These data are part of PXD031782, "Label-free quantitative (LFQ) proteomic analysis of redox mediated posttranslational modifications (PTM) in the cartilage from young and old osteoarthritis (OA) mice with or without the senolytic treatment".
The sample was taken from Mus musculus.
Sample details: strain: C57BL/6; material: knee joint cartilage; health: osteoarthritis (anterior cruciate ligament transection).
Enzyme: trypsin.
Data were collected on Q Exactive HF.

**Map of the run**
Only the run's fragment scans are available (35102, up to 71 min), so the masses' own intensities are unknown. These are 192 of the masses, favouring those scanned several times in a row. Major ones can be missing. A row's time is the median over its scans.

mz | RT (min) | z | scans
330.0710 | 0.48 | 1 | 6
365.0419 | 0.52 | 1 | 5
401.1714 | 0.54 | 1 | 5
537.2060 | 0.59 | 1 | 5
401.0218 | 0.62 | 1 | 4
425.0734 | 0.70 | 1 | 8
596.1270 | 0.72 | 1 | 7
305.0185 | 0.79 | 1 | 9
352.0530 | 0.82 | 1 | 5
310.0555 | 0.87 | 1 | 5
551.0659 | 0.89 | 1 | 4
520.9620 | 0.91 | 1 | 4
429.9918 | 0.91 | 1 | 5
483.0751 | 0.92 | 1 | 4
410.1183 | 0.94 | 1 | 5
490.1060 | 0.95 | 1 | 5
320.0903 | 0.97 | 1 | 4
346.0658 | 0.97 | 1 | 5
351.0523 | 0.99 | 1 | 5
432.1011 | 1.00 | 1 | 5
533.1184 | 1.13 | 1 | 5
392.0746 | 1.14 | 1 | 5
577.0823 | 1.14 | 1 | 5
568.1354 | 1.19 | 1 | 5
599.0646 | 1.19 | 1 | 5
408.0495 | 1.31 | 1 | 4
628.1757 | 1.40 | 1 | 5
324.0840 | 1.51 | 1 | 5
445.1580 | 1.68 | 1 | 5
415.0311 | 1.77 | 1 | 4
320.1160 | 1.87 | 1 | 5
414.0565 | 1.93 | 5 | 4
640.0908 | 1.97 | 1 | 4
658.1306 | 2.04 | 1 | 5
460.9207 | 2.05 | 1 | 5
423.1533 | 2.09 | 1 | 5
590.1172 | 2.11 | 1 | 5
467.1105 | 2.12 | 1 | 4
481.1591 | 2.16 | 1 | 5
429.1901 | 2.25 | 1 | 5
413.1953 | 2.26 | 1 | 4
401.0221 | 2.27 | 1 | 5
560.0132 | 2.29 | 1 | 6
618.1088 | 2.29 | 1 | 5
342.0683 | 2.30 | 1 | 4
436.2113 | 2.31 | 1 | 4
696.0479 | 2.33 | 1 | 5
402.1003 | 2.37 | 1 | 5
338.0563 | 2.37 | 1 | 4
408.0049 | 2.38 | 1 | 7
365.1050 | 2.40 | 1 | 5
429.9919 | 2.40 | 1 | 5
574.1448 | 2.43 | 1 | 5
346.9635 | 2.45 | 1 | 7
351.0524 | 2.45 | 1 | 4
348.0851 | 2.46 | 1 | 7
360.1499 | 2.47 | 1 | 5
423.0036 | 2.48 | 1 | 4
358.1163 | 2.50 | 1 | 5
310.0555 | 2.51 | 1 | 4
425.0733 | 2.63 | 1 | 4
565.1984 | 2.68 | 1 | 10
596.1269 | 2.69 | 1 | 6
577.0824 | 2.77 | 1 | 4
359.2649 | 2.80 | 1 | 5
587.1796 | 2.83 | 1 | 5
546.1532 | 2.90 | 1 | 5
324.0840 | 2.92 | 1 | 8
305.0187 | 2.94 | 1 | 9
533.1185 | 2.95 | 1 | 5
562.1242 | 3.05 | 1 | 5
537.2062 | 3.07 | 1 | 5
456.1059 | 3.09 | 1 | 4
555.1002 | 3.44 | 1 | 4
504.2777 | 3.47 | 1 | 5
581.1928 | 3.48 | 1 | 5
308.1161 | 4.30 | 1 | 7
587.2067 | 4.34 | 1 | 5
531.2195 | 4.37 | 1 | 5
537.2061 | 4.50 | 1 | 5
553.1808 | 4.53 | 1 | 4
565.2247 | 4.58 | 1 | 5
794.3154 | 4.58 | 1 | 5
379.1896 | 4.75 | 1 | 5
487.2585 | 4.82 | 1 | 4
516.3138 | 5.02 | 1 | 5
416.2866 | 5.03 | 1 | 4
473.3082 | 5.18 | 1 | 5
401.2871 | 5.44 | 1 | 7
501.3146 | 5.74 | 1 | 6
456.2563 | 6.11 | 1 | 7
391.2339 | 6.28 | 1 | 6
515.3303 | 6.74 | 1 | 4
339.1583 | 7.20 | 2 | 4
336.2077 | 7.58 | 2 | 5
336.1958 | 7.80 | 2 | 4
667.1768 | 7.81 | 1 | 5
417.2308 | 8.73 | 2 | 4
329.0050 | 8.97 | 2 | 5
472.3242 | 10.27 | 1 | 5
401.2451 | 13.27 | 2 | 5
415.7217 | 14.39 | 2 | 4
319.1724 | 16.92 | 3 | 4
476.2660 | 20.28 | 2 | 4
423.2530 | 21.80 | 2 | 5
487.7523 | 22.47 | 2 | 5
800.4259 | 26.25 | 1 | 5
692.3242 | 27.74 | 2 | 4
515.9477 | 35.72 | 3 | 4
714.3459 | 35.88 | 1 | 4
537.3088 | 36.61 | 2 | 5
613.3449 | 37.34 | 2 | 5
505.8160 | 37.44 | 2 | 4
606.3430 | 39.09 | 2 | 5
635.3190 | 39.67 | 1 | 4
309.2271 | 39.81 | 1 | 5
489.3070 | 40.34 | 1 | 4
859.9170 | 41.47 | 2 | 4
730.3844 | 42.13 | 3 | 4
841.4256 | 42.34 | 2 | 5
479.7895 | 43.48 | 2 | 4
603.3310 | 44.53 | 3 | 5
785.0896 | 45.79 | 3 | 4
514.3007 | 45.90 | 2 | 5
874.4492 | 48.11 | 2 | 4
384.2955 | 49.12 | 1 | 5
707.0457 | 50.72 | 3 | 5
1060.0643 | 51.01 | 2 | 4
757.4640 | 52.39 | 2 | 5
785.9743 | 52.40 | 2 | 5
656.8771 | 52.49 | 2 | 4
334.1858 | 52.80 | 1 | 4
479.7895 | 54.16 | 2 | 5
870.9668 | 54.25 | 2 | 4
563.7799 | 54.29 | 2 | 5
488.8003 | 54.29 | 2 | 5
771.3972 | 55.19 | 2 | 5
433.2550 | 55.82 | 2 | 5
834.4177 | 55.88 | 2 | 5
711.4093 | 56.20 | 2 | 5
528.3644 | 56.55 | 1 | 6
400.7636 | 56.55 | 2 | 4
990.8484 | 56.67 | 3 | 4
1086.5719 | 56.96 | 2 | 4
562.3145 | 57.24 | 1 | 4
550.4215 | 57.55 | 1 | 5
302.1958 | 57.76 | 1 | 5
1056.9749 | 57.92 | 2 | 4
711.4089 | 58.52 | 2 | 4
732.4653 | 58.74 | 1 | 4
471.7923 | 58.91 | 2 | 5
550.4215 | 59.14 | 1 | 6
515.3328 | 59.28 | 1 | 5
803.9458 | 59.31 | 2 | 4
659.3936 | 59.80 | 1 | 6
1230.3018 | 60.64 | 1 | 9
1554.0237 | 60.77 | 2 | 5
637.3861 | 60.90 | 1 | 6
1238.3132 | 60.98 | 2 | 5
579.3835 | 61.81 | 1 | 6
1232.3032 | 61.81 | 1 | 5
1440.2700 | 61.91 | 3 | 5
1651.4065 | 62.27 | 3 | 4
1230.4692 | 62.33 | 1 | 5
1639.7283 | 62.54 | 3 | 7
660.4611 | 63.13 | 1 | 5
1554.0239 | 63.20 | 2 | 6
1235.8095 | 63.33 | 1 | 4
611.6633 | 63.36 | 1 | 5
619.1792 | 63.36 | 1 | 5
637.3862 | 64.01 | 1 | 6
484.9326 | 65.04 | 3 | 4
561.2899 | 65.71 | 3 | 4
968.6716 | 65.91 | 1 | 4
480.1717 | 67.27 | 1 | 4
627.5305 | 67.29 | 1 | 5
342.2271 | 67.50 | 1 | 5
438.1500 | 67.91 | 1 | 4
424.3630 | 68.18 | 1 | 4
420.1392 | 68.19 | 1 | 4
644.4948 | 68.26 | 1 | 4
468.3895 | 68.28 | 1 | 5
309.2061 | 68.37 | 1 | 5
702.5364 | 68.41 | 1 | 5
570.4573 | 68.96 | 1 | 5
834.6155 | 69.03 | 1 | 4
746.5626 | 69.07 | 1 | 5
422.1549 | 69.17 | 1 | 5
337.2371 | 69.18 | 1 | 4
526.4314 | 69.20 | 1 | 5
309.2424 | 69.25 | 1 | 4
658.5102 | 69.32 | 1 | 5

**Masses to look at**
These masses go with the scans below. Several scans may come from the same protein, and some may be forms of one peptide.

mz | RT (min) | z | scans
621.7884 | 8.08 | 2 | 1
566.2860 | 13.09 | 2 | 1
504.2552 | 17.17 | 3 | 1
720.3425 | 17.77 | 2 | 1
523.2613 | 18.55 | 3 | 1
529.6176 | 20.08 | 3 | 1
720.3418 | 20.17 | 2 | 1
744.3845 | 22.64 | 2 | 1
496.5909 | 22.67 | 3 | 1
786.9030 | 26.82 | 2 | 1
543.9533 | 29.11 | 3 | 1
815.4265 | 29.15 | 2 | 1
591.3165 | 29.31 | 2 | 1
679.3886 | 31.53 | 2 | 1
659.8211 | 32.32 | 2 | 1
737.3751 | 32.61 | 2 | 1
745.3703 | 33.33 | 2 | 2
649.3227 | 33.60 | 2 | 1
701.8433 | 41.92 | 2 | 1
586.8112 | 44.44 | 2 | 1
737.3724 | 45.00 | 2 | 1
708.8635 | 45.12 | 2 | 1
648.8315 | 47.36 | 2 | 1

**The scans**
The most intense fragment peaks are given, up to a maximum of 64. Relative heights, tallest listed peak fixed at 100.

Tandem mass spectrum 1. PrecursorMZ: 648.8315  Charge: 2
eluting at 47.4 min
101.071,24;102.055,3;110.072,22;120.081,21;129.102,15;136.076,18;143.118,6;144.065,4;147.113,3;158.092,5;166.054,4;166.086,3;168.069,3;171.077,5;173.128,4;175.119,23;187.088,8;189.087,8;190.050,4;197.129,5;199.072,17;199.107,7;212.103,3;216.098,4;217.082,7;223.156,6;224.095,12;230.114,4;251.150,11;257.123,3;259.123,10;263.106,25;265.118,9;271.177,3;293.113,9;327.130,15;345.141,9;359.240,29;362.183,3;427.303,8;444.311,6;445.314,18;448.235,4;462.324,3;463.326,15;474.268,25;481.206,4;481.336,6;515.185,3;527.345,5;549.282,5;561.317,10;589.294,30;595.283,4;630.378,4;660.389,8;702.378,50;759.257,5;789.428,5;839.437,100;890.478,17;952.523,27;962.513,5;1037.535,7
Assignments: y1 +R 175.119, y3 +AL 359.240, y4 +D 474.268, y5 +D 589.294, y6 +L 702.378, y7 +H 839.437, y8 +L 952.523, b2 +DT 217.082, b3 +Q 345.141, b5 +LH 595.283, y1-NH3 158.092, y2-NH3 271.177, b2-H2O 199.072, b3-H2O 327.130, a2 189.087, internal TQ-H2O 212.103, internal LH-CO 223.156, internal TQ 230.114, internal LH 251.150, internal HLDD 481.206, immonium Q 101.071, immonium H 110.072
Top candidate: DTQLHLDDALR
Estimated confidence: very strong
Source protein: Myosin-4 (Myh4, Q5SX39) (or a close relative)

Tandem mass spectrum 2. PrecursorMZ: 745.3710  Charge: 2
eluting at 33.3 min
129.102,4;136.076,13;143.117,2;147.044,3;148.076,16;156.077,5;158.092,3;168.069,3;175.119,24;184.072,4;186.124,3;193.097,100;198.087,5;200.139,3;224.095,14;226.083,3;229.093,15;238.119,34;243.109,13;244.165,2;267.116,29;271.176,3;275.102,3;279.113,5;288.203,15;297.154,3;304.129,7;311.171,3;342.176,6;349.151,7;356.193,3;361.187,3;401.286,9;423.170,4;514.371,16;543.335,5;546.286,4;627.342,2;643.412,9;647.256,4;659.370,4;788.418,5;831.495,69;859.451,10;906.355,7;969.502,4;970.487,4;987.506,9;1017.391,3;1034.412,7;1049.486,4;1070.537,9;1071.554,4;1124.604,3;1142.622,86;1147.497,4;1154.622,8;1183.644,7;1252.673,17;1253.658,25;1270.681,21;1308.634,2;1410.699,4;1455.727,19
Assignments: y1 +R 175.119, y2 +L 288.203, y4 +EE 546.286, y5 +I 659.370, y6 +E 788.418, y7 +A 859.451, y8 +Q 987.506, b2 +[Carbamidomethyl]-AN 243.109, b3 +L 356.193, y1-NH3 158.092, y2-NH3 271.176, y8-H2O 969.502, y8-NH3 970.487, b2-NH3 226.083
Top candidate: [Carbamidomethyl]-ANLM[Oxidation]QAEIEELR
Estimated confidence: very weak
Source protein: Myosin-4 (Myh4, Q5SX39), if the peptide is right

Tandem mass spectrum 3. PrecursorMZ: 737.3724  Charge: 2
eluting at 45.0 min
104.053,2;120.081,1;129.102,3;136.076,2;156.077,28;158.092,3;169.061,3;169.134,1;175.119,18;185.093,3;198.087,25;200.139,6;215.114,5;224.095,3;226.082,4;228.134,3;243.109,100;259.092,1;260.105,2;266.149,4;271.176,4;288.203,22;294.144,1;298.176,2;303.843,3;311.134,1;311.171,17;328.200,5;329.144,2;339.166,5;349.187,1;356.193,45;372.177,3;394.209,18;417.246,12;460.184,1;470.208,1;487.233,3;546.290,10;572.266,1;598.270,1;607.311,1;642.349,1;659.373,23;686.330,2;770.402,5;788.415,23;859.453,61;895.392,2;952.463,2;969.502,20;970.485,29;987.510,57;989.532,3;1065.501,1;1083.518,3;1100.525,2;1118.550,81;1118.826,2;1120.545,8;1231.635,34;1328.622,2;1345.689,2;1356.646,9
Assignments: y1 +R 175.119, y2 +L 288.203, y3 +E 417.246, y4 +E 546.290, y5 +I 659.373, y6 +E 788.415, y7 +A 859.453, y8 +Q 987.510, y9 +M 1118.550, y10 +L 1231.635, y11 +N 1345.689, b2 +[Carbamidomethyl]-AN 243.109, b3 +L 356.193, b4 +M 487.233, b6 +QA 686.330, y1-NH3 158.092, y2-NH3 271.176, y5-NH3 642.349, y6-H2O 770.402, y8-H2O 969.502, y8-NH3 970.485, y10-H2O 2+ 607.311, b2-NH3 226.082, b3-NH3 339.166, b4-NH3 470.208, b5-NH3 598.270, a2 215.114, a3 328.200, internal NL-CO 200.139, internal NL 228.134, internal EE 259.092, internal MQ 260.105, internal QAE-H2O 311.134, internal QAE 329.144, internal EIE 372.177, internal MQAE 460.184, immonium M 104.053
Top candidate: [Carbamidomethyl]-ANLMQAEIEELR
Estimated confidence: moderate
Source protein: Myosin-4 (Myh4, Q5SX39), if the peptide is right

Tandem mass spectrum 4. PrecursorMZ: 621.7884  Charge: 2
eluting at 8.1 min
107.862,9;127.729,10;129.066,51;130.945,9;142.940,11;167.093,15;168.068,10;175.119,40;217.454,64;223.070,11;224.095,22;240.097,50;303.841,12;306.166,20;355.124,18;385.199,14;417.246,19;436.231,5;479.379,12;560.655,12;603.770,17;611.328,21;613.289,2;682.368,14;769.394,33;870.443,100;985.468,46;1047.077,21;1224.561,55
Assignments: y1 +R 175.119, y3 +LE 417.246, y4 +H[Carbamidomethyl] 611.328, y5 +A 682.368, y6 +S 769.394, y6 2+ 385.199, y7 +T 870.443, y8 +D 985.468, b2-H2O 240.097, b3-H2O 355.124
Top candidate: EQDTSAH[Carbamidomethyl]LER
Estimated confidence: moderate
Source protein: Myosin-4 (Myh4, Q5SX39) (or a close relative), if the peptide is right

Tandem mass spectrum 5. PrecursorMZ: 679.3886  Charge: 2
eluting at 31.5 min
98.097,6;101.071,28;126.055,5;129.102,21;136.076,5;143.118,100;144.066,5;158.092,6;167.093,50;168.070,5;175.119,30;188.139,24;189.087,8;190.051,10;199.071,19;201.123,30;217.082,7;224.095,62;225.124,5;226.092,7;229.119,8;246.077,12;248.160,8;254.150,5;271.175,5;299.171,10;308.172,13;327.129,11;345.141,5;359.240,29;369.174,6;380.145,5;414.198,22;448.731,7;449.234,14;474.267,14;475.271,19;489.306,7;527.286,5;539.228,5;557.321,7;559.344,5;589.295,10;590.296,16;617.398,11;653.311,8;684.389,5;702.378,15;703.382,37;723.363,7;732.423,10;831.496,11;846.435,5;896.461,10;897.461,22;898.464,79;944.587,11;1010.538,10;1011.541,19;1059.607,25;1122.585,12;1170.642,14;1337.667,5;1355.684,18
Assignments: y2 +TK 248.160, y4 +LQ 489.306, y5 +K 617.398, y6 +D 732.423, y7 +V 831.496, y8 +L 944.587, y9 +D 1059.607, b2 +[Carbamidomethyl]-LQ 299.171, b3 +D 414.198, b4 +L 527.286, y1-H2O 129.102, y10-NH3 1170.642, b6-H2O 723.363, a1 143.118, a2 271.175, immonium Q 101.071
Top candidate: [Carbamidomethyl]-LQDLVDKLQTK
Estimated confidence: moderate
Source protein: Myosin-4 (Myh4, Q5SX39), if the peptide is right

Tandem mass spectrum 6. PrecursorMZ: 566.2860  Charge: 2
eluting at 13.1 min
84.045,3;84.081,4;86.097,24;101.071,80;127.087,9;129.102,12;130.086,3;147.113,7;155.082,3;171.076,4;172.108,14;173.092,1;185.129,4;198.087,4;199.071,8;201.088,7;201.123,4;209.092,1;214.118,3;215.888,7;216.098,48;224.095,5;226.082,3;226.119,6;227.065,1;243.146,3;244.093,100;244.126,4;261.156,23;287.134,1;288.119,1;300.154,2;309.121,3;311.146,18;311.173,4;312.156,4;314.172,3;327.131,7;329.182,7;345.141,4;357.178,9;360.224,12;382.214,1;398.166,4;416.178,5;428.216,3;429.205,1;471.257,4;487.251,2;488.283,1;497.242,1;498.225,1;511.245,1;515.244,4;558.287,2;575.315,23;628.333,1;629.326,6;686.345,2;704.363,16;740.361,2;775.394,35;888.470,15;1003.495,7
Assignments: y1 +K 147.113, y2 +N 261.156, y3 +V 360.224, y4 +Q 488.283, y5 +S 575.315, y6 +E 704.363, y7 +A 775.394, y8 +I 888.470, b2 +[Carbamidomethyl]-AD 244.093, b3 +I 357.178, b4 +A 428.216, y1-H2O 129.102, y1-NH3 130.086, y2-H2O 243.146, y2-NH3 244.126, y4-NH3 471.257, y5-NH3 558.287, y6-H2O 686.345, b2-H2O 226.082, a1 101.071, a2 216.098, a3 329.182, internal AE-CO 173.092, internal IA 185.129, internal AE 201.088, internal VN 214.118, internal AES 288.119, internal DIA 300.154, internal IAE 314.172, internal ESQ-H2O 327.131, internal ESQ 345.141, internal AESQ 416.178, immonium E-H2O 84.045, immonium K-NH3 84.081, immonium L/I 86.097
Top candidate: [Carbamidomethyl]-ADIAESQVNK
Estimated confidence: moderate
Source protein: Myosin-4 (Myh4, Q5SX39) (or a close relative), if the peptide is right

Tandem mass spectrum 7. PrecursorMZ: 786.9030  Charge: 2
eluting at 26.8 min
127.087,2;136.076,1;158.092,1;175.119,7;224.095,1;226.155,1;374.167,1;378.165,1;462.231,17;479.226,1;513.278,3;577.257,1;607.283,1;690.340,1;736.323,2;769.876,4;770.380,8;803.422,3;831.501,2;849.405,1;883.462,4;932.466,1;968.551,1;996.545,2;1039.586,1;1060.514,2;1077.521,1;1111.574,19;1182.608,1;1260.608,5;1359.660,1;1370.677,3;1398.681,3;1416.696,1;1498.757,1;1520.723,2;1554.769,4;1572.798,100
Assignments: y1 +R 175.119, y4 +ASE 462.231, y5 +D 577.257, y6 +L 690.340, y7 +L 803.422, y8 +E 932.466, y9 +Q 1060.514, y11 +AE 1260.608, y12 +V 1359.660, b4 513.278, b6 +QE 770.380, b7 +L 883.462, b8 +L 996.545, b9 +D 1111.574, b10 +A 1182.608, b12 +SE 1398.681, y1-NH3 158.092, y3-NH3 374.167, a8 968.551, precursor 1572.798
Top candidate: [Carbamidomethyl]-RVAEQELLDASER
Estimated confidence: moderate
Source protein: Myosin-4 (Myh4, Q5SX39), if the peptide is right

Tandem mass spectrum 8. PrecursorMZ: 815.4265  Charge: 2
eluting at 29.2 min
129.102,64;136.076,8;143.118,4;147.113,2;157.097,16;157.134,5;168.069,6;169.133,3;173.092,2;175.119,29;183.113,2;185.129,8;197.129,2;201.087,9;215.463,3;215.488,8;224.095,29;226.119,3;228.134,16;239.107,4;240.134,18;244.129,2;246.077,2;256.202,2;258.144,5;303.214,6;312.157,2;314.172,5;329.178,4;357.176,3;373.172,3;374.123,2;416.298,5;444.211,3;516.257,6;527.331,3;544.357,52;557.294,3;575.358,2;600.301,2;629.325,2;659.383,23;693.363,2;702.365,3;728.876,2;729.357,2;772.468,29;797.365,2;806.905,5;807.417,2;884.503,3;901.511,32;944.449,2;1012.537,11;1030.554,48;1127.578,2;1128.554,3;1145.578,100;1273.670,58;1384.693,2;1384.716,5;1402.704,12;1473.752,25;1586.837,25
Assignments: y1 +R 175.119, y2 +K 303.214, y3 +L 416.298, y4 +Q 544.357, y5 +D 659.383, y6 +I 772.468, y7 +E 901.511, y8 +E 1030.554, y9 +D 1145.578, y10 +K 1273.670, y12 +AE 1473.752, b1 +[Carbamyl]-I 157.097, b2 +A 228.134, b3 +E 357.176, b5 +KD 600.301, y4-NH3 527.331, y8-H2O 1012.537, y9-H2O 1127.578, y9-NH3 1128.554, y11-H2O 1384.716, a1 129.102, a3 329.178, precursor-NH3 2+ 806.905, internal AE-CO 173.092, internal AE 201.087, internal EK-H2O 240.134, internal KD 244.129, internal EK 258.144, internal EKD 373.172, internal AEKD 444.211
Top candidate: [Carbamyl]-IAEKDEEIDQLKR
Estimated confidence: strong
Source protein: Myosin-4 (Myh4, Q5SX39) (or a close relative)

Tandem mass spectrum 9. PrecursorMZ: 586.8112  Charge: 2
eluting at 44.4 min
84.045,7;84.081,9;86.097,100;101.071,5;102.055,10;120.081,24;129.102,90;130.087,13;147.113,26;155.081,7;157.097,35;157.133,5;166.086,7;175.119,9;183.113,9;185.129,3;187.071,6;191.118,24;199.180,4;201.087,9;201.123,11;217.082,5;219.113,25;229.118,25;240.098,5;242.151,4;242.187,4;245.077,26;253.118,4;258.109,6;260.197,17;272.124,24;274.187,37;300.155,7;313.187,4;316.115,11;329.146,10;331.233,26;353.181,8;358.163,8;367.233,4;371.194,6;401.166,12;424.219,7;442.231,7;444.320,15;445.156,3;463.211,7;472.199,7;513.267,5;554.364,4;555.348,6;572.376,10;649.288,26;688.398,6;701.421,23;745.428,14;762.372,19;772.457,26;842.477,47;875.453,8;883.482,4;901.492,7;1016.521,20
Assignments: y1 +K 147.113, y2 +L 260.197, y3 +A 331.233, y4 +L 444.320, y5 +Q 572.376, y6 +E 701.421, y7 +A 772.457, y8 +E 901.492, y9 +D 1016.521, b1 +[Carbamyl]-L 157.097, b2 +D 272.124, b3 +E 401.166, b4 +A 472.199, y1-NH3 130.087, y2-H2O 242.187, y5-NH3 555.348, y8-H2O 883.482, a1 129.102, internal LA-CO 157.133, internal LA 185.129, internal EA 201.087, internal DE-CO 217.082, internal EQ-H2O 240.098, internal QL 242.151, internal DE 245.077, internal EQ 258.109, internal QLA 313.187, internal DEA 316.115, internal AEQ 329.146, internal EQL-H2O 353.181, internal EQL 371.194, internal AEQL 442.231, internal DEAE 445.156, immonium E-H2O 84.045, immonium K-NH3 84.081, immonium L/I 86.097, immonium Q 101.071, immonium E 102.055
Top candidate: [Carbamyl]-LDEAEQLALK
Estimated confidence: weak
Alternative assignments: [Carbamyl]-LDEAEQIALK (weak)
The sequence fits with Ile and with Leu.
Source protein: Myosin-4 (Myh4, Q5SX39) (or a close relative)

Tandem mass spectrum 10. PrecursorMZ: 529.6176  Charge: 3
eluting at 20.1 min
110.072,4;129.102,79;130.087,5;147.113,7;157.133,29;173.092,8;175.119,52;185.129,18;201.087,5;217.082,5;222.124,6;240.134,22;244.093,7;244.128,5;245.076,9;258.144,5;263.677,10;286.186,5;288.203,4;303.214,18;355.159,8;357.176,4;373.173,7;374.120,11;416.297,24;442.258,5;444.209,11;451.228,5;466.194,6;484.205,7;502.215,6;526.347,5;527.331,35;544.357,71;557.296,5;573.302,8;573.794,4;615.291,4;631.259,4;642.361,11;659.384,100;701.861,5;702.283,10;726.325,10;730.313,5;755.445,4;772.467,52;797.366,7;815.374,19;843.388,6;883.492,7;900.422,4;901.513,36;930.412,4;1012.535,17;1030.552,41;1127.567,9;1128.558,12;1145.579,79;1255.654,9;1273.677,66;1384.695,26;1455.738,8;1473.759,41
Against scan 8, the neutral mass is about 43.01 Da lighter. The peaks in common include that scan's y4, y5, y6, y7, y8, y9, y10 and y12. Shifted by that mass: scan 8's b2 to 185.129, b5 to 557.296.
Assignments: y1 +R 175.119, y2 +K 303.214, y3 +L 416.297, y4 +Q 544.357, y5 +D 659.384, y6 +I 772.467, y7 +E 901.513, y8 +E 1030.552, y9 +D 1145.579, y10 +K 1273.677, y11 2+ +E 701.861, y12 +A 1473.759, b2 +IA 185.129, b5 +EKD 557.296, b7 +EE 815.374, y2-NH3 286.186, y4-H2O 526.347, y4-NH3 527.331, y5-NH3 642.361, y6-NH3 755.445, y7-H2O 883.492, y8-H2O 1012.535, y9-H2O 1127.567, y9-NH3 1128.558, y10-H2O 1255.654, y12-H2O 1455.738, b7-H2O 797.366, a2 157.133, internal AE-CO 173.092, internal AE 201.087, internal DE-CO 217.082, internal EK-H2O 240.134, internal DQ 244.093, internal KD 244.128, internal DE 245.076, internal EK 258.144, internal EKD-H2O 355.159, internal IDQ 357.176, internal EKD 373.173, internal DEE 374.120, internal AEKD 444.209, internal EKDE 502.215
Top candidate: IAEKDEEIDQLKR
Estimated confidence: very strong
Source protein: Myosin-4 (Myh4, Q5SX39) (or a close relative)

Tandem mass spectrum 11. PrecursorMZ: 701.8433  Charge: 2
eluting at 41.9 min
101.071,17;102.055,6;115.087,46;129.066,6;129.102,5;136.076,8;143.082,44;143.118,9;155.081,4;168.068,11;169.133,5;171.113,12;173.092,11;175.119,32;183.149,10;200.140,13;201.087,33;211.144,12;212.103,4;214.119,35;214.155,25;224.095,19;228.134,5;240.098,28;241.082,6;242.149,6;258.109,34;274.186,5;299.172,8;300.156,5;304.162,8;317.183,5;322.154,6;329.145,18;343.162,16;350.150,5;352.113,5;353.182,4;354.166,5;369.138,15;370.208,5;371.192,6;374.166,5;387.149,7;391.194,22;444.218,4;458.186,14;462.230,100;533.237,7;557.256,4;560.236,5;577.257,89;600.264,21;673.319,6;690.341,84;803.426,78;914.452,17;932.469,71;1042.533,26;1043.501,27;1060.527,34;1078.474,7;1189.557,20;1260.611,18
Assignments: y1 +R 175.119, y2 +E 304.162, y3 +S 391.194, y4 +A 462.230, y5 +D 577.257, y6 +L 690.341, y7 +L 803.426, y8 +E 932.469, y9 +Q 1060.527, y11 +AE 1260.611, b1 +[Carbamyl]-V 143.082, b2 +A 214.119, b3 +E 343.162, b5 +QE 600.264, y3-NH3 374.166, y4-H2O 444.218, y5-NH3 560.236, y6-NH3 673.319, y8-H2O 914.452, y9-NH3 1043.501, a1 115.087, internal AE-CO 173.092, internal AE 201.087, internal EQ-H2O 240.098, internal EQ 258.109, internal LDA 300.156, internal AEQ 329.145, internal QEL-H2O 353.182, internal EQE-H2O 369.138, internal QEL 371.192, internal EQE 387.149, internal AEQE 458.186, immonium Q 101.071, immonium E 102.055
Top candidate: [Carbamyl]-VAEQELLDASER
Estimated confidence: strong
Source protein: Myosin-4 (Myh4, Q5SX39)

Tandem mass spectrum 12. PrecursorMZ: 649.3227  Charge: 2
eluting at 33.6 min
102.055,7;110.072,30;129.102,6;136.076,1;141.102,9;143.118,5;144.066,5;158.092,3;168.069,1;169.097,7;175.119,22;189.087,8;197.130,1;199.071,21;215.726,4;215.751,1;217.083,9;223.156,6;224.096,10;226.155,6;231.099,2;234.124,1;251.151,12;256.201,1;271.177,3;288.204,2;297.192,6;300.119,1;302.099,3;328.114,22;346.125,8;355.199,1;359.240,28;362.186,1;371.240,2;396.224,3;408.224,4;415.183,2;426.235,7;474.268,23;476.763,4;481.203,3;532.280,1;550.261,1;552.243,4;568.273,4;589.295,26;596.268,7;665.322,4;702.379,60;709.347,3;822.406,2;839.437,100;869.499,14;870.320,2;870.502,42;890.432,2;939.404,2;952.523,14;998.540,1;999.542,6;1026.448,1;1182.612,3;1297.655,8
Compared with scan 1, this peptide measures about 0.98 Da heavier. The peaks in common include scan 1's b2, y1, y3, y4, y5, y6, y7 and y8. Shifted by that mass: scan 1's b3 to 346.125, b5 to 596.268.
Assignments: y1 +R 175.119, y2 +L 288.204, y3 +A 359.240, y4 +D 474.268, y5 +D 589.295, y6 +L 702.379, y7 +H 839.437, y8 +L 952.523, y8 2+ 476.763, y10 +TQ[Deamidated] 1182.612, b2 +DT 217.083, b3 +Q[Deamidated] 346.125, b5 +LH 596.268, b6 +L 709.347, b8 +DD 939.404, y1-NH3 158.092, y2-NH3 271.177, y7-NH3 822.406, y9-H2O 2+ 532.280, b2-H2O 199.071, b3-H2O 328.114, a2 189.087, a5 568.273, internal LH-CO 223.156, internal TQ[Deamidated] 231.099, internal LH 251.151, internal DDA 302.099, internal LDDA 415.183, internal HLDD 481.203, immonium H 110.072
Top candidate: DTQ[Deamidated]LHLDDALR
Estimated confidence: very strong
Source protein: Myosin-4 (Myh4, Q5SX39) (or a close relative)

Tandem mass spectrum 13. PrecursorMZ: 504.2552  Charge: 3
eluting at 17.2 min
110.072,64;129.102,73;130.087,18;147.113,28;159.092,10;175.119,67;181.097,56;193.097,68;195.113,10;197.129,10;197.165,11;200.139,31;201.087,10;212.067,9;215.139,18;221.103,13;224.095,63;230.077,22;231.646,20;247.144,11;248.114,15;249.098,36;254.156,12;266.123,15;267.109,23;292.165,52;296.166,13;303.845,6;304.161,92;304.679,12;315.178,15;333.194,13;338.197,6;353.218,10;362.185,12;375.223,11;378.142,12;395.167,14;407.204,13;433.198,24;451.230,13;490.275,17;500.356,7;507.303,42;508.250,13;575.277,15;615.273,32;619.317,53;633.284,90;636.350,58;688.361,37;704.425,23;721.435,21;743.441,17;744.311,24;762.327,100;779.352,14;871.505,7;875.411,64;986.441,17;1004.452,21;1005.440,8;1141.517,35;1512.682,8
Assignments: y1 +R 175.119, y2 +E 304.161, y3 +E 433.198, y5 +EA 633.284, y6 +E 762.327, y7 +L 875.411, y8 +E 1004.452, y9 +H 1141.517, b4 507.303, b4 2+ 254.156, b5 +E 636.350, b6 2+ +L 375.223, y5-H2O 615.273, y6-H2O 744.311, y8-H2O 986.441, b3-NH3 353.218, b4-NH3 490.275, b5-NH3 619.317, internal EA 201.087, internal HE-H2O 249.098, internal QH 266.123, internal HE 267.109, internal QHE 395.167, internal IQHE 508.250, immonium H 110.072
Top candidate: KIQHELEEAEER
Estimated confidence: weak
Alternative assignments: KLQHELEEAEER (weak)
The sequence fits with Ile and with Leu.
Source protein: Myosin-4 (Myh4, Q5SX39) (or a close relative)

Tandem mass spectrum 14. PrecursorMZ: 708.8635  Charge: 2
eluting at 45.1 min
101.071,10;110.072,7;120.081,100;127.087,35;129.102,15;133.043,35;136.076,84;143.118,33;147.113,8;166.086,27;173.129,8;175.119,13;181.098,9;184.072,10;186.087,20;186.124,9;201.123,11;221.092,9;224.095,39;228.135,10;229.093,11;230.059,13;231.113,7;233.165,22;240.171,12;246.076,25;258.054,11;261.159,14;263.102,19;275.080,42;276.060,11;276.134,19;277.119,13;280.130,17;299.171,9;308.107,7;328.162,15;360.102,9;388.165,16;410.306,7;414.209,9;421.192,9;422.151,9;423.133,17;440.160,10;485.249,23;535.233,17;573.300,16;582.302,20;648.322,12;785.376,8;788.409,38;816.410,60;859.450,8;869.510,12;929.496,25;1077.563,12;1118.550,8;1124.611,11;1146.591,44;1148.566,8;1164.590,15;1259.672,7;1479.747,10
Assignments: y1 +R 175.119, y6 788.409, y7 +A 859.450, y9 +MQ 1118.550, b2 +AN 186.087, b3 +L 299.171, y8-H2O 2+ 485.249, immonium Q 101.071
Top candidate: ANLMQAEIEELR
Estimated confidence: strong
Source protein: Myosin-4 (Myh4, Q5SX39)

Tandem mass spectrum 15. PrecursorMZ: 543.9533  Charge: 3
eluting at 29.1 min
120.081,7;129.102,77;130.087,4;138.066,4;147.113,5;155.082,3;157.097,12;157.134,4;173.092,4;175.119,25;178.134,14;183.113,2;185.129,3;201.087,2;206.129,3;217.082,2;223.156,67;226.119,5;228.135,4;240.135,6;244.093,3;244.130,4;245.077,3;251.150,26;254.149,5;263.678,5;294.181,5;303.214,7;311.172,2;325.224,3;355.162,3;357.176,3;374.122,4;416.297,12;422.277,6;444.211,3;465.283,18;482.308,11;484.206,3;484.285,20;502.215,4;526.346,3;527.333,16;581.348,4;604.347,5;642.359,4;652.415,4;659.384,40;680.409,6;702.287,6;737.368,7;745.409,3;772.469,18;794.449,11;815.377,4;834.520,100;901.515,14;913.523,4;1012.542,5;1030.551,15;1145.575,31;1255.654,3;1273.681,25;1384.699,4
The same neutral mass as scan 8, at another charge and at about the same time. Shared peaks include scan 8's y2, y3, y5, y6, y7, y8, y9 and y10.
Assignments: y1 +R 175.119, y2 +K 303.214, y3 +L 416.297, y5 +DQ 659.384, y6 +I 772.469, y7 +E 901.515, y8 +E 1030.551, y9 +D 1145.575, y10 +K 1273.681, b1 +[Carbamyl]-I 157.097, b2 +A 228.135, b3 +E 357.176, y4-H2O 526.346, y4-NH3 527.333, y5-NH3 642.359, y8-H2O 1012.542, y10-H2O 1255.654, y11-H2O 1384.699, a1 129.102, internal AE-CO 173.092, internal AE 201.087, internal DE-CO 217.082, internal DQ 244.093, internal KD 244.130, internal DE 245.077, internal DEE 374.122, internal AEKD 444.211, internal EKDE 502.215
Top candidate: [Carbamyl]-IAEKDEEIDQLKR
Estimated confidence: strong
Source protein: Myosin-4 (Myh4, Q5SX39) (or a close relative)

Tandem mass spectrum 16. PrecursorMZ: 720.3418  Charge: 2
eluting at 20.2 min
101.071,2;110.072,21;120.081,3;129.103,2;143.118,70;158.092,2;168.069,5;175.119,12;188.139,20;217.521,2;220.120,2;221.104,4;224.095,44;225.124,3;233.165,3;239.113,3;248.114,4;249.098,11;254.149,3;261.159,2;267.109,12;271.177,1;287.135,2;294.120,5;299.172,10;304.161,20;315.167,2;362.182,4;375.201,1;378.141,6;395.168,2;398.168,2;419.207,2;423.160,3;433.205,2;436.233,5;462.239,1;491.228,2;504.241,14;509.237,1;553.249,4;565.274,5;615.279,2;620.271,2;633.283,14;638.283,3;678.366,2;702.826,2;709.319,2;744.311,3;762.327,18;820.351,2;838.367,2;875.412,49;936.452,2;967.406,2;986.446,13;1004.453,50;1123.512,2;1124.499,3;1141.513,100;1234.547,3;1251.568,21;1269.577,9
Assignments: y1 +R 175.119, y2 +E 304.161, y3 +E 433.205, y4 +A 504.241, y5 +E 633.283, y6 +E 762.327, y7 +L 875.412, y8 +E 1004.453, y9 +H 1141.513, y10 +Q 1269.577, b2 +[Carbamidomethyl]-IQ 299.172, b3 +H 436.233, b4 +E 565.274, b7 +LEE 936.452, y1-NH3 158.092, y2-NH3 287.135, y5-H2O 615.279, y6-H2O 744.311, y8-H2O 986.446, y9-H2O 1123.512, y10-H2O 1251.568, b3-NH3 419.207, a1 143.118, a2 271.177, internal HE-CO 239.113, internal HE-H2O 249.098, internal HE 267.109, internal QHE 395.168, internal HELE 509.237, immonium Q 101.071, immonium H 110.072
Top candidate: [Carbamidomethyl]-IQHELEEAEER
Estimated confidence: weak
Alternative assignments: [Carbamidomethyl]-LQHELEEAEER (weak)
The sequence fits with Ile and with Leu.
Source protein: Myosin-4 (Myh4, Q5SX39) (or a close relative)

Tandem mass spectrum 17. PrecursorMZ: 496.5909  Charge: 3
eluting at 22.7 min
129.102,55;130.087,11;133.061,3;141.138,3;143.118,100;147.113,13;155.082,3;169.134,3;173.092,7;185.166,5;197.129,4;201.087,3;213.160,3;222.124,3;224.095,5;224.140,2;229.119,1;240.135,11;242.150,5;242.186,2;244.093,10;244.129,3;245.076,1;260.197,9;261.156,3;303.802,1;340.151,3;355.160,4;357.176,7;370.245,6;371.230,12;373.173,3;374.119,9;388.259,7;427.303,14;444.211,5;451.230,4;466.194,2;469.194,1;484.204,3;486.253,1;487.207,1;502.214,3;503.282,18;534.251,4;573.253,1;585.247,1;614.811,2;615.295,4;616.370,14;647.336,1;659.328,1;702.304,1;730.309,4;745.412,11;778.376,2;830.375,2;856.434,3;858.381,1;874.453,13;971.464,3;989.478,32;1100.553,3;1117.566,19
Assignments: y1 +K 147.113, y2 +L 260.197, y3 +Q 388.259, y4 +D 503.282, y5 +I 616.370, y6 +E 745.412, y7 +E 874.453, y8 +D 989.478, y9 +K 1117.566, y11 2+ +AE 659.328, b2 +[Carbamidomethyl]-IA 242.150, y1-H2O 129.102, y1-NH3 130.087, y2-H2O 242.186, y3-H2O 370.245, y3-NH3 371.230, y4-NH3 486.253, y7-H2O 856.434, y8-H2O 971.464, y9-NH3 1100.553, y10-H2O 2+ 614.811, y10-NH3 2+ 615.295, b2-H2O 224.140, a1 143.118, internal AE-CO 173.092, internal AE 201.087, internal ID 229.119, internal DQ 244.093, internal KD 244.129, internal DE 245.076, internal EKD-H2O 355.160, internal IDQ 357.176, internal EKD 373.173, internal DEE 374.119, internal AEKD 444.211, internal DEEI 487.207, internal EKDE 502.214
Top candidate: [Carbamidomethyl]-IAEKDEEIDQLK
Estimated confidence: strong
Source protein: Myosin-4 (Myh4, Q5SX39) (or a close relative)

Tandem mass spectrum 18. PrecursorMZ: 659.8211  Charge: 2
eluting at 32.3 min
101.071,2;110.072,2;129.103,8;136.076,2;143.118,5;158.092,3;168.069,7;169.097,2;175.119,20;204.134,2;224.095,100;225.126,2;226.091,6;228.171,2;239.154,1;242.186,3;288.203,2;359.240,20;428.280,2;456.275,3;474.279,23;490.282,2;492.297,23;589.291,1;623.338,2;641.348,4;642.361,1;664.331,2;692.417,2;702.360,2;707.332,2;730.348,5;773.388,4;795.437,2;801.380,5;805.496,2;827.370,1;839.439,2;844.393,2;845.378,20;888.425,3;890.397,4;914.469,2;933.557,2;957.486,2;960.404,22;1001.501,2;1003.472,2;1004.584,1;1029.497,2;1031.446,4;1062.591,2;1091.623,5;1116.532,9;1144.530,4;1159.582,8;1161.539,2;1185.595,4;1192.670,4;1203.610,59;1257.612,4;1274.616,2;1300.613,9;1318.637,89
Against scan 1, this peptide measures about 21.98 Da heavier. Shared peaks include that scan's y1, y3, y5 and y7.
Assignments: y1 +R 175.119, y2 +L 288.203, y3 +A 359.240, y5 +DD 589.291, y7 +HL 839.439, b6 730.348, b7 +D 845.378, b8 +D 960.404, b9 +A 1031.446, b10 +L 1144.530, y1-NH3 158.092, b7-H2O 827.370, a6 702.360, a10 1116.532, precursor 1318.637, immonium Q 101.071, immonium H 110.072
Top candidate: DTQLHLDDALR and a sodium ion in place of a proton (+21.982 Da), position not fixed by the fragments
Estimated confidence: strong
Source protein: Myosin-4 (Myh4, Q5SX39) (or a close relative)

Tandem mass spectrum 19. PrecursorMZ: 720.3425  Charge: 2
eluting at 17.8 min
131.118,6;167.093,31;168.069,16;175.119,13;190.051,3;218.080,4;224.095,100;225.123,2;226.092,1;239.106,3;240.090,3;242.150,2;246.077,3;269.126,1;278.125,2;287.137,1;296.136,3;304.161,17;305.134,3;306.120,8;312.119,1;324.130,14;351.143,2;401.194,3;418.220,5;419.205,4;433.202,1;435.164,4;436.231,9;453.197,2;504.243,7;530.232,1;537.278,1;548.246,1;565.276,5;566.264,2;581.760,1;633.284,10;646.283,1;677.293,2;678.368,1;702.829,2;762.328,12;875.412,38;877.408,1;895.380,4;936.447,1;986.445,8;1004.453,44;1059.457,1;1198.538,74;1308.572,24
Assignments: y1 +R 175.119, y2 +E 304.161, y3 +E 433.202, y4 +A 504.243, y5 +E 633.284, y6 +E 762.328, y7 +L 875.412, y8 +E 1004.453, y9 +H[Carbamidomethyl] 1198.538, b2 +IQ 242.150, b3 +H[Carbamidomethyl] 436.231, b4 +E 565.276, b7 +LEE 936.447, y2-NH3 287.137, y8-H2O 986.445, y10-H2O 1308.572, b2-NH3 225.123, b3-H2O 418.220, b3-NH3 419.205, b4-NH3 548.246, a4 537.278, internal H[Carbamidomethyl]E-CO 296.136, internal H[Carbamidomethyl]E-H2O 306.120, internal H[Carbamidomethyl]E 324.130
Top candidate: IQH[Carbamidomethyl]ELEEAEER
Estimated confidence: weak
Alternative assignments: LQH[Carbamidomethyl]ELEEAEER (weak)
The sequence fits with Ile and with Leu.
Source protein: Myosin-4 (Myh4, Q5SX39) (or a close relative)

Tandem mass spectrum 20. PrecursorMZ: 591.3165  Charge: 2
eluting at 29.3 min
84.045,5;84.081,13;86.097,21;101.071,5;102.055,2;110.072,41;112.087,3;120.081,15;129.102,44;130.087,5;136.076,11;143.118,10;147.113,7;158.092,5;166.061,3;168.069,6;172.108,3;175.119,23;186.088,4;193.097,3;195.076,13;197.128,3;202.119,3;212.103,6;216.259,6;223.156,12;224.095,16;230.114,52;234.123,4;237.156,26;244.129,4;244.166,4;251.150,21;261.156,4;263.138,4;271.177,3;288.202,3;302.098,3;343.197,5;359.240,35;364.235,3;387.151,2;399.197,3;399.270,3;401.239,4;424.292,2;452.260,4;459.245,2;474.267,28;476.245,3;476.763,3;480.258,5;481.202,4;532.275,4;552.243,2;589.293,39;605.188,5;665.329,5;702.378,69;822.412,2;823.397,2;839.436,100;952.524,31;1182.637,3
Compared with scan 1, the neutral mass is about 115.03 Da lighter. Shared peaks include that scan's y1, y3, y4, y5, y6, y7 and y8. Moved by the same mass: scan 1's b3 to 230.114 (b2 here), b5 to 480.258 (b4 here).
Assignments: y1 +R 175.119, y2 +L 288.202, y3 +A 359.240, y4 +D 474.267, y5 +D 589.293, y6 +L 702.378, y7 +H 839.436, y8 +L 952.524, y8 2+ 476.763, b2 +TQ 230.114, b3 +L 343.197, b4 +H 480.258, b7 +LDD 823.397, y1-NH3 158.092, y2-NH3 271.177, y7-NH3 822.412, y9-NH3 2+ 532.275, b2-H2O 212.103, a2 202.119, a4 452.260, internal LH-CO 223.156, internal LH 251.150, internal DDA 302.098, internal LHL 364.235, internal HLDD 481.202, immonium Q-NH3 84.045, immonium L/I 86.097, immonium Q 101.071, immonium H 110.072, immonium R-NH3 112.087
Top candidate: TQLHLDDALR
Estimated confidence: very strong
Source protein: Myosin-4 (Myh4, Q5SX39) (or a close relative)

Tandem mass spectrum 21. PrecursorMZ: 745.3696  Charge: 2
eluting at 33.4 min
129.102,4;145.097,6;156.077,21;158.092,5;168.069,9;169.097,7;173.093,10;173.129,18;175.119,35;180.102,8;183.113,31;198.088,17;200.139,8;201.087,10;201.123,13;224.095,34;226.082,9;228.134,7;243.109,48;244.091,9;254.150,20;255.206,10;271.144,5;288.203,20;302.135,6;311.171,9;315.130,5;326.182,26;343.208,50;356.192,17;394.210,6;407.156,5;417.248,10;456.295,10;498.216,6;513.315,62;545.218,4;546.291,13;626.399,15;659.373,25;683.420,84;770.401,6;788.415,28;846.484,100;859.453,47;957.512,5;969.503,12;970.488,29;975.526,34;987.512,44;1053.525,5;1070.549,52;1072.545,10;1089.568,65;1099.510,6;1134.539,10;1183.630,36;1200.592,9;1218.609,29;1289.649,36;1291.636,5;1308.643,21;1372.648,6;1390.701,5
Against scan 14, this peptide measures about 73.01 Da heavier. The peaks in common include that scan's y1, y6 and y7.
Assignments: y1 +R 175.119, y2 +L 288.203, y3 +E 417.248, y4 +E 546.291, y5 +I 659.373, y6 +E 788.415, y7 +A 859.453, y8 +Q 987.512, y9 +M[Oxidation] 1134.539, b2 +[Carbamidomethyl]-AN 243.109, b3 +L 356.192, y1-NH3 158.092, y6-H2O 770.401, y8-H2O 969.503, y8-NH3 970.488, y9-CH4SO 1070.549, y10-CH4SO 1183.630, b2-NH3 226.082
Top candidate: [Carbamidomethyl]-ANLM[Oxidation]QAEIEELR
Estimated confidence: moderate
Source protein: Myosin-4 (Myh4, Q5SX39), if the peptide is right

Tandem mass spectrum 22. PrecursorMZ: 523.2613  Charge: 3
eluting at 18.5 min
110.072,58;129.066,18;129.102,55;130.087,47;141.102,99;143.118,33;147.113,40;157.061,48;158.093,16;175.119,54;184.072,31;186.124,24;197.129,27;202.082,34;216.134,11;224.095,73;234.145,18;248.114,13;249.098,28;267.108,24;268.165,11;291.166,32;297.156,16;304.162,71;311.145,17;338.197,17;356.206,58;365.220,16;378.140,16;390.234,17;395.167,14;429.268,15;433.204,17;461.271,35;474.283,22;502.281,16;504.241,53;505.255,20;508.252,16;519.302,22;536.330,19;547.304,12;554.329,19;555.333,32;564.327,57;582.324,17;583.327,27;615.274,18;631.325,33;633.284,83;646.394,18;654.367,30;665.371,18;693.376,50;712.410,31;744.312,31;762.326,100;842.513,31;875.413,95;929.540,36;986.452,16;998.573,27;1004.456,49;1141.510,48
Assignments: y1 +R 175.119, y2 +E 304.162, y3 +E 433.204, y4 +A 504.241, y5 +E 633.284, y6 +E 762.326, y7 +L 875.413, y8 +E 1004.456, y9 +H 1141.510, b1 +[Carbamidomethyl]-K 186.124, b4 +IQH 564.327, y1-NH3 158.093, y5-H2O 615.274, y6-H2O 744.312, y8-H2O 986.452, b2-H2O 2+ 141.102, b4-NH3 547.304, a4 536.330, internal HE-H2O 249.098, internal HE 267.108, internal QHE 395.167, internal IQHE 508.252, immonium H 110.072
Top candidate: [Carbamidomethyl]-KIQHELEEAEER
Estimated confidence: weak
Alternative assignments: [Carbamidomethyl]-KLQHELEEAEER (weak)
The sequence fits with Ile and with Leu.
Source protein: Myosin-4 (Myh4, Q5SX39) (or a close relative)

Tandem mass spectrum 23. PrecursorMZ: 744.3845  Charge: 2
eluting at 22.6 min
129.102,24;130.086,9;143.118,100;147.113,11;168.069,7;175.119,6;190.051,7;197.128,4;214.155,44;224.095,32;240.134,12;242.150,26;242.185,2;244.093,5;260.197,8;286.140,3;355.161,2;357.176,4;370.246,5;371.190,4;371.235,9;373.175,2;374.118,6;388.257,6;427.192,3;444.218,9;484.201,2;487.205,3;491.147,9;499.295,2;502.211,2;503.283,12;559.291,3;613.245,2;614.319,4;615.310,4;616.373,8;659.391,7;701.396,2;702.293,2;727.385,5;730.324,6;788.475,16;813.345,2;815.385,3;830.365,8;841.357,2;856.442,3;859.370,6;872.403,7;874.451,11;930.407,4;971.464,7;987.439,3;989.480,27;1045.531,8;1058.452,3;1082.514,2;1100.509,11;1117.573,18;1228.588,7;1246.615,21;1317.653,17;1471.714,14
The same neutral mass as scan 17, at another charge and at about the same time. Shared peaks include that scan's y1, y2, y3, y4, y5, y7, y8 and y9.
Assignments: y1 +K 147.113, y2 +L 260.197, y3 +Q 388.257, y4 +D 503.283, y5 +I 616.373, y7 +EE 874.451, y8 +D 989.480, y9 +K 1117.573, y9 2+ 559.291, y10 +E 1246.615, y11 +A 1317.653, b2 +[Carbamidomethyl]-IA 242.150, b3 +E 371.190, b5 +KD 614.319, b7 +EE 872.403, b9 +ID 1100.509, y1-H2O 129.102, y1-NH3 130.086, y2-H2O 242.185, y3-H2O 370.246, y7-H2O 856.442, y8-H2O 971.464, a1 143.118, a2 214.155, internal DQ 244.093, internal EKD-H2O 355.161, internal IDQ 357.176, internal EKD 373.175, internal DEE 374.118, internal DEEI 487.205
Top candidate: [Carbamidomethyl]-IAEKDEEIDQLK
Estimated confidence: strong
Source protein: Myosin-4 (Myh4, Q5SX39) (or a close relative)

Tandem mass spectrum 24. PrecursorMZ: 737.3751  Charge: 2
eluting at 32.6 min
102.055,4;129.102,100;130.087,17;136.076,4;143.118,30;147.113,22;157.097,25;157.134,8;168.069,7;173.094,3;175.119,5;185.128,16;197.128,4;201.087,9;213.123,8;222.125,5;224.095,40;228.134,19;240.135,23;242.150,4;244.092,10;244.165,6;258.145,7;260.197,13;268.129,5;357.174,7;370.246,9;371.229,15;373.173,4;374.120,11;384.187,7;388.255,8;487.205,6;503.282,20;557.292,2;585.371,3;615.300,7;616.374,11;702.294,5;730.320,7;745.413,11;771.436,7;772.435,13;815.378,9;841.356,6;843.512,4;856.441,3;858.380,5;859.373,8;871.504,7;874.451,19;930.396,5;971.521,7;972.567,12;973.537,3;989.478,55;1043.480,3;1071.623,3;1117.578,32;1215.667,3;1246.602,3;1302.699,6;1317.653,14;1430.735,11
Relative to scan 17, this peptide measures about 14.02 Da lighter. The peaks in common include scan 17's y1, y2, y3, y4, y6, y7, y8 and y9. Moved by the same mass: that scan's b2 to 228.134.
Assignments: y1 +K 147.113, y2 +L 260.197, y3 +Q 388.255, y4 +D 503.282, y6 +EI 745.413, y7 +E 874.451, y8 +D 989.478, y9 +K 1117.578, y11 +AE 1317.653, b1 +[Carbamyl]-I 157.097, b2 +A 228.134, b3 +E 357.174, b7 858.380, y1-NH3 130.087, y3-H2O 370.246, y3-NH3 371.229, y7-H2O 856.441, y10-NH3 2+ 615.300, b7-NH3 841.356, a1 129.102, internal AE-CO 173.094, internal AE 201.087, internal EK-H2O 240.135, internal QL 242.150, internal DQ 244.092, internal EK 258.145, internal EKD 373.173, internal DEE 374.120, internal DEEI 487.205, immonium E 102.055
Top candidate: [Carbamyl]-IAEKDEEIDQLK
Estimated confidence: strong
Source protein: Myosin-4 (Myh4, Q5SX39) (or a close relative)

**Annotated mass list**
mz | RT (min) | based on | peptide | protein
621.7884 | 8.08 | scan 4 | EQDTSAH[Carbamidomethyl]LER (uncertain) | Myh4 (or a close relative), if the peptide is right
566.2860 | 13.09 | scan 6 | [Carbamidomethyl]-ADIAESQVNK (uncertain) | Myh4 (or a close relative), if the peptide is right
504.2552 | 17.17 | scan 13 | KIQHELEEAEER (I or L uncertain) | Myh4 (or a close relative)
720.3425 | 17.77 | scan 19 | IQH[Carbamidomethyl]ELEEAEER (I or L uncertain) | Myh4 (or a close relative)
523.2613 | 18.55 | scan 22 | [Carbamidomethyl]-KIQHELEEAEER (I or L uncertain) | Myh4 (or a close relative)
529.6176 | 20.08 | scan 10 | IAEKDEEIDQLKR | Myh4 (or a close relative)
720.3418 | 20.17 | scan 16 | [Carbamidomethyl]-IQHELEEAEER (I or L uncertain) | Myh4 (or a close relative)
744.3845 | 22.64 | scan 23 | [Carbamidomethyl]-IAEKDEEIDQLK | Myh4 (or a close relative)
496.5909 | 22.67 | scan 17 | [Carbamidomethyl]-IAEKDEEIDQLK | Myh4 (or a close relative)
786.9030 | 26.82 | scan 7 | [Carbamidomethyl]-RVAEQELLDASER (uncertain) | Myh4, if the peptide is right
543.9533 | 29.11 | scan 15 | [Carbamyl]-IAEKDEEIDQLKR | Myh4 (or a close relative)
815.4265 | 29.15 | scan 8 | [Carbamyl]-IAEKDEEIDQLKR | Myh4 (or a close relative)
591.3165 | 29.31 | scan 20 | TQLHLDDALR | Myh4 (or a close relative)
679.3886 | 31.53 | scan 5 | [Carbamidomethyl]-LQDLVDKLQTK (uncertain) | Myh4, if the peptide is right
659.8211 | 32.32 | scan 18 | DTQLHLDDALR and a sodium ion in place of a proton (+21.982 Da), position not fixed by the fragments | Myh4 (or a close relative)
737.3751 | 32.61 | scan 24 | [Carbamyl]-IAEKDEEIDQLK | Myh4 (or a close relative)
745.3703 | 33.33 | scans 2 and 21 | [Carbamidomethyl]-ANLM[Oxidation]QAEIEELR (uncertain) | Myh4, if the peptide is right
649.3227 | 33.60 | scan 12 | DTQ[Deamidated]LHLDDALR | Myh4 (or a close relative)
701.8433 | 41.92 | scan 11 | [Carbamyl]-VAEQELLDASER | Myh4
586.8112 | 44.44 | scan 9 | [Carbamyl]-LDEAEQLALK (I or L uncertain) | Myh4 (or a close relative)
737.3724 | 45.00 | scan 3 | [Carbamidomethyl]-ANLMQAEIEELR (uncertain) | Myh4, if the peptide is right
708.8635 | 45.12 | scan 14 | ANLMQAEIEELR | Myh4
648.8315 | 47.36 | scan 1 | DTQLHLDDALR | Myh4 (or a close relative)

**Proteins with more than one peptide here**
- Scans 1, 8, 9, 10, 11, 12, 13, 14, 15, 16, 17, 18, 19, 20, 22, 23 and 24: 9 peptides of Myosin-4 (Myh4, Q5SX39). These scans cover residues 1580-1592, 1656-1666, 1682-1693, 1705-1716, 1801-1810 and 1902-1913 of its 1939 residues. 7 of the peptides could also come from a close relative. Scans 2, 3, 4, 5, 6, 7 and 21 may belong here too.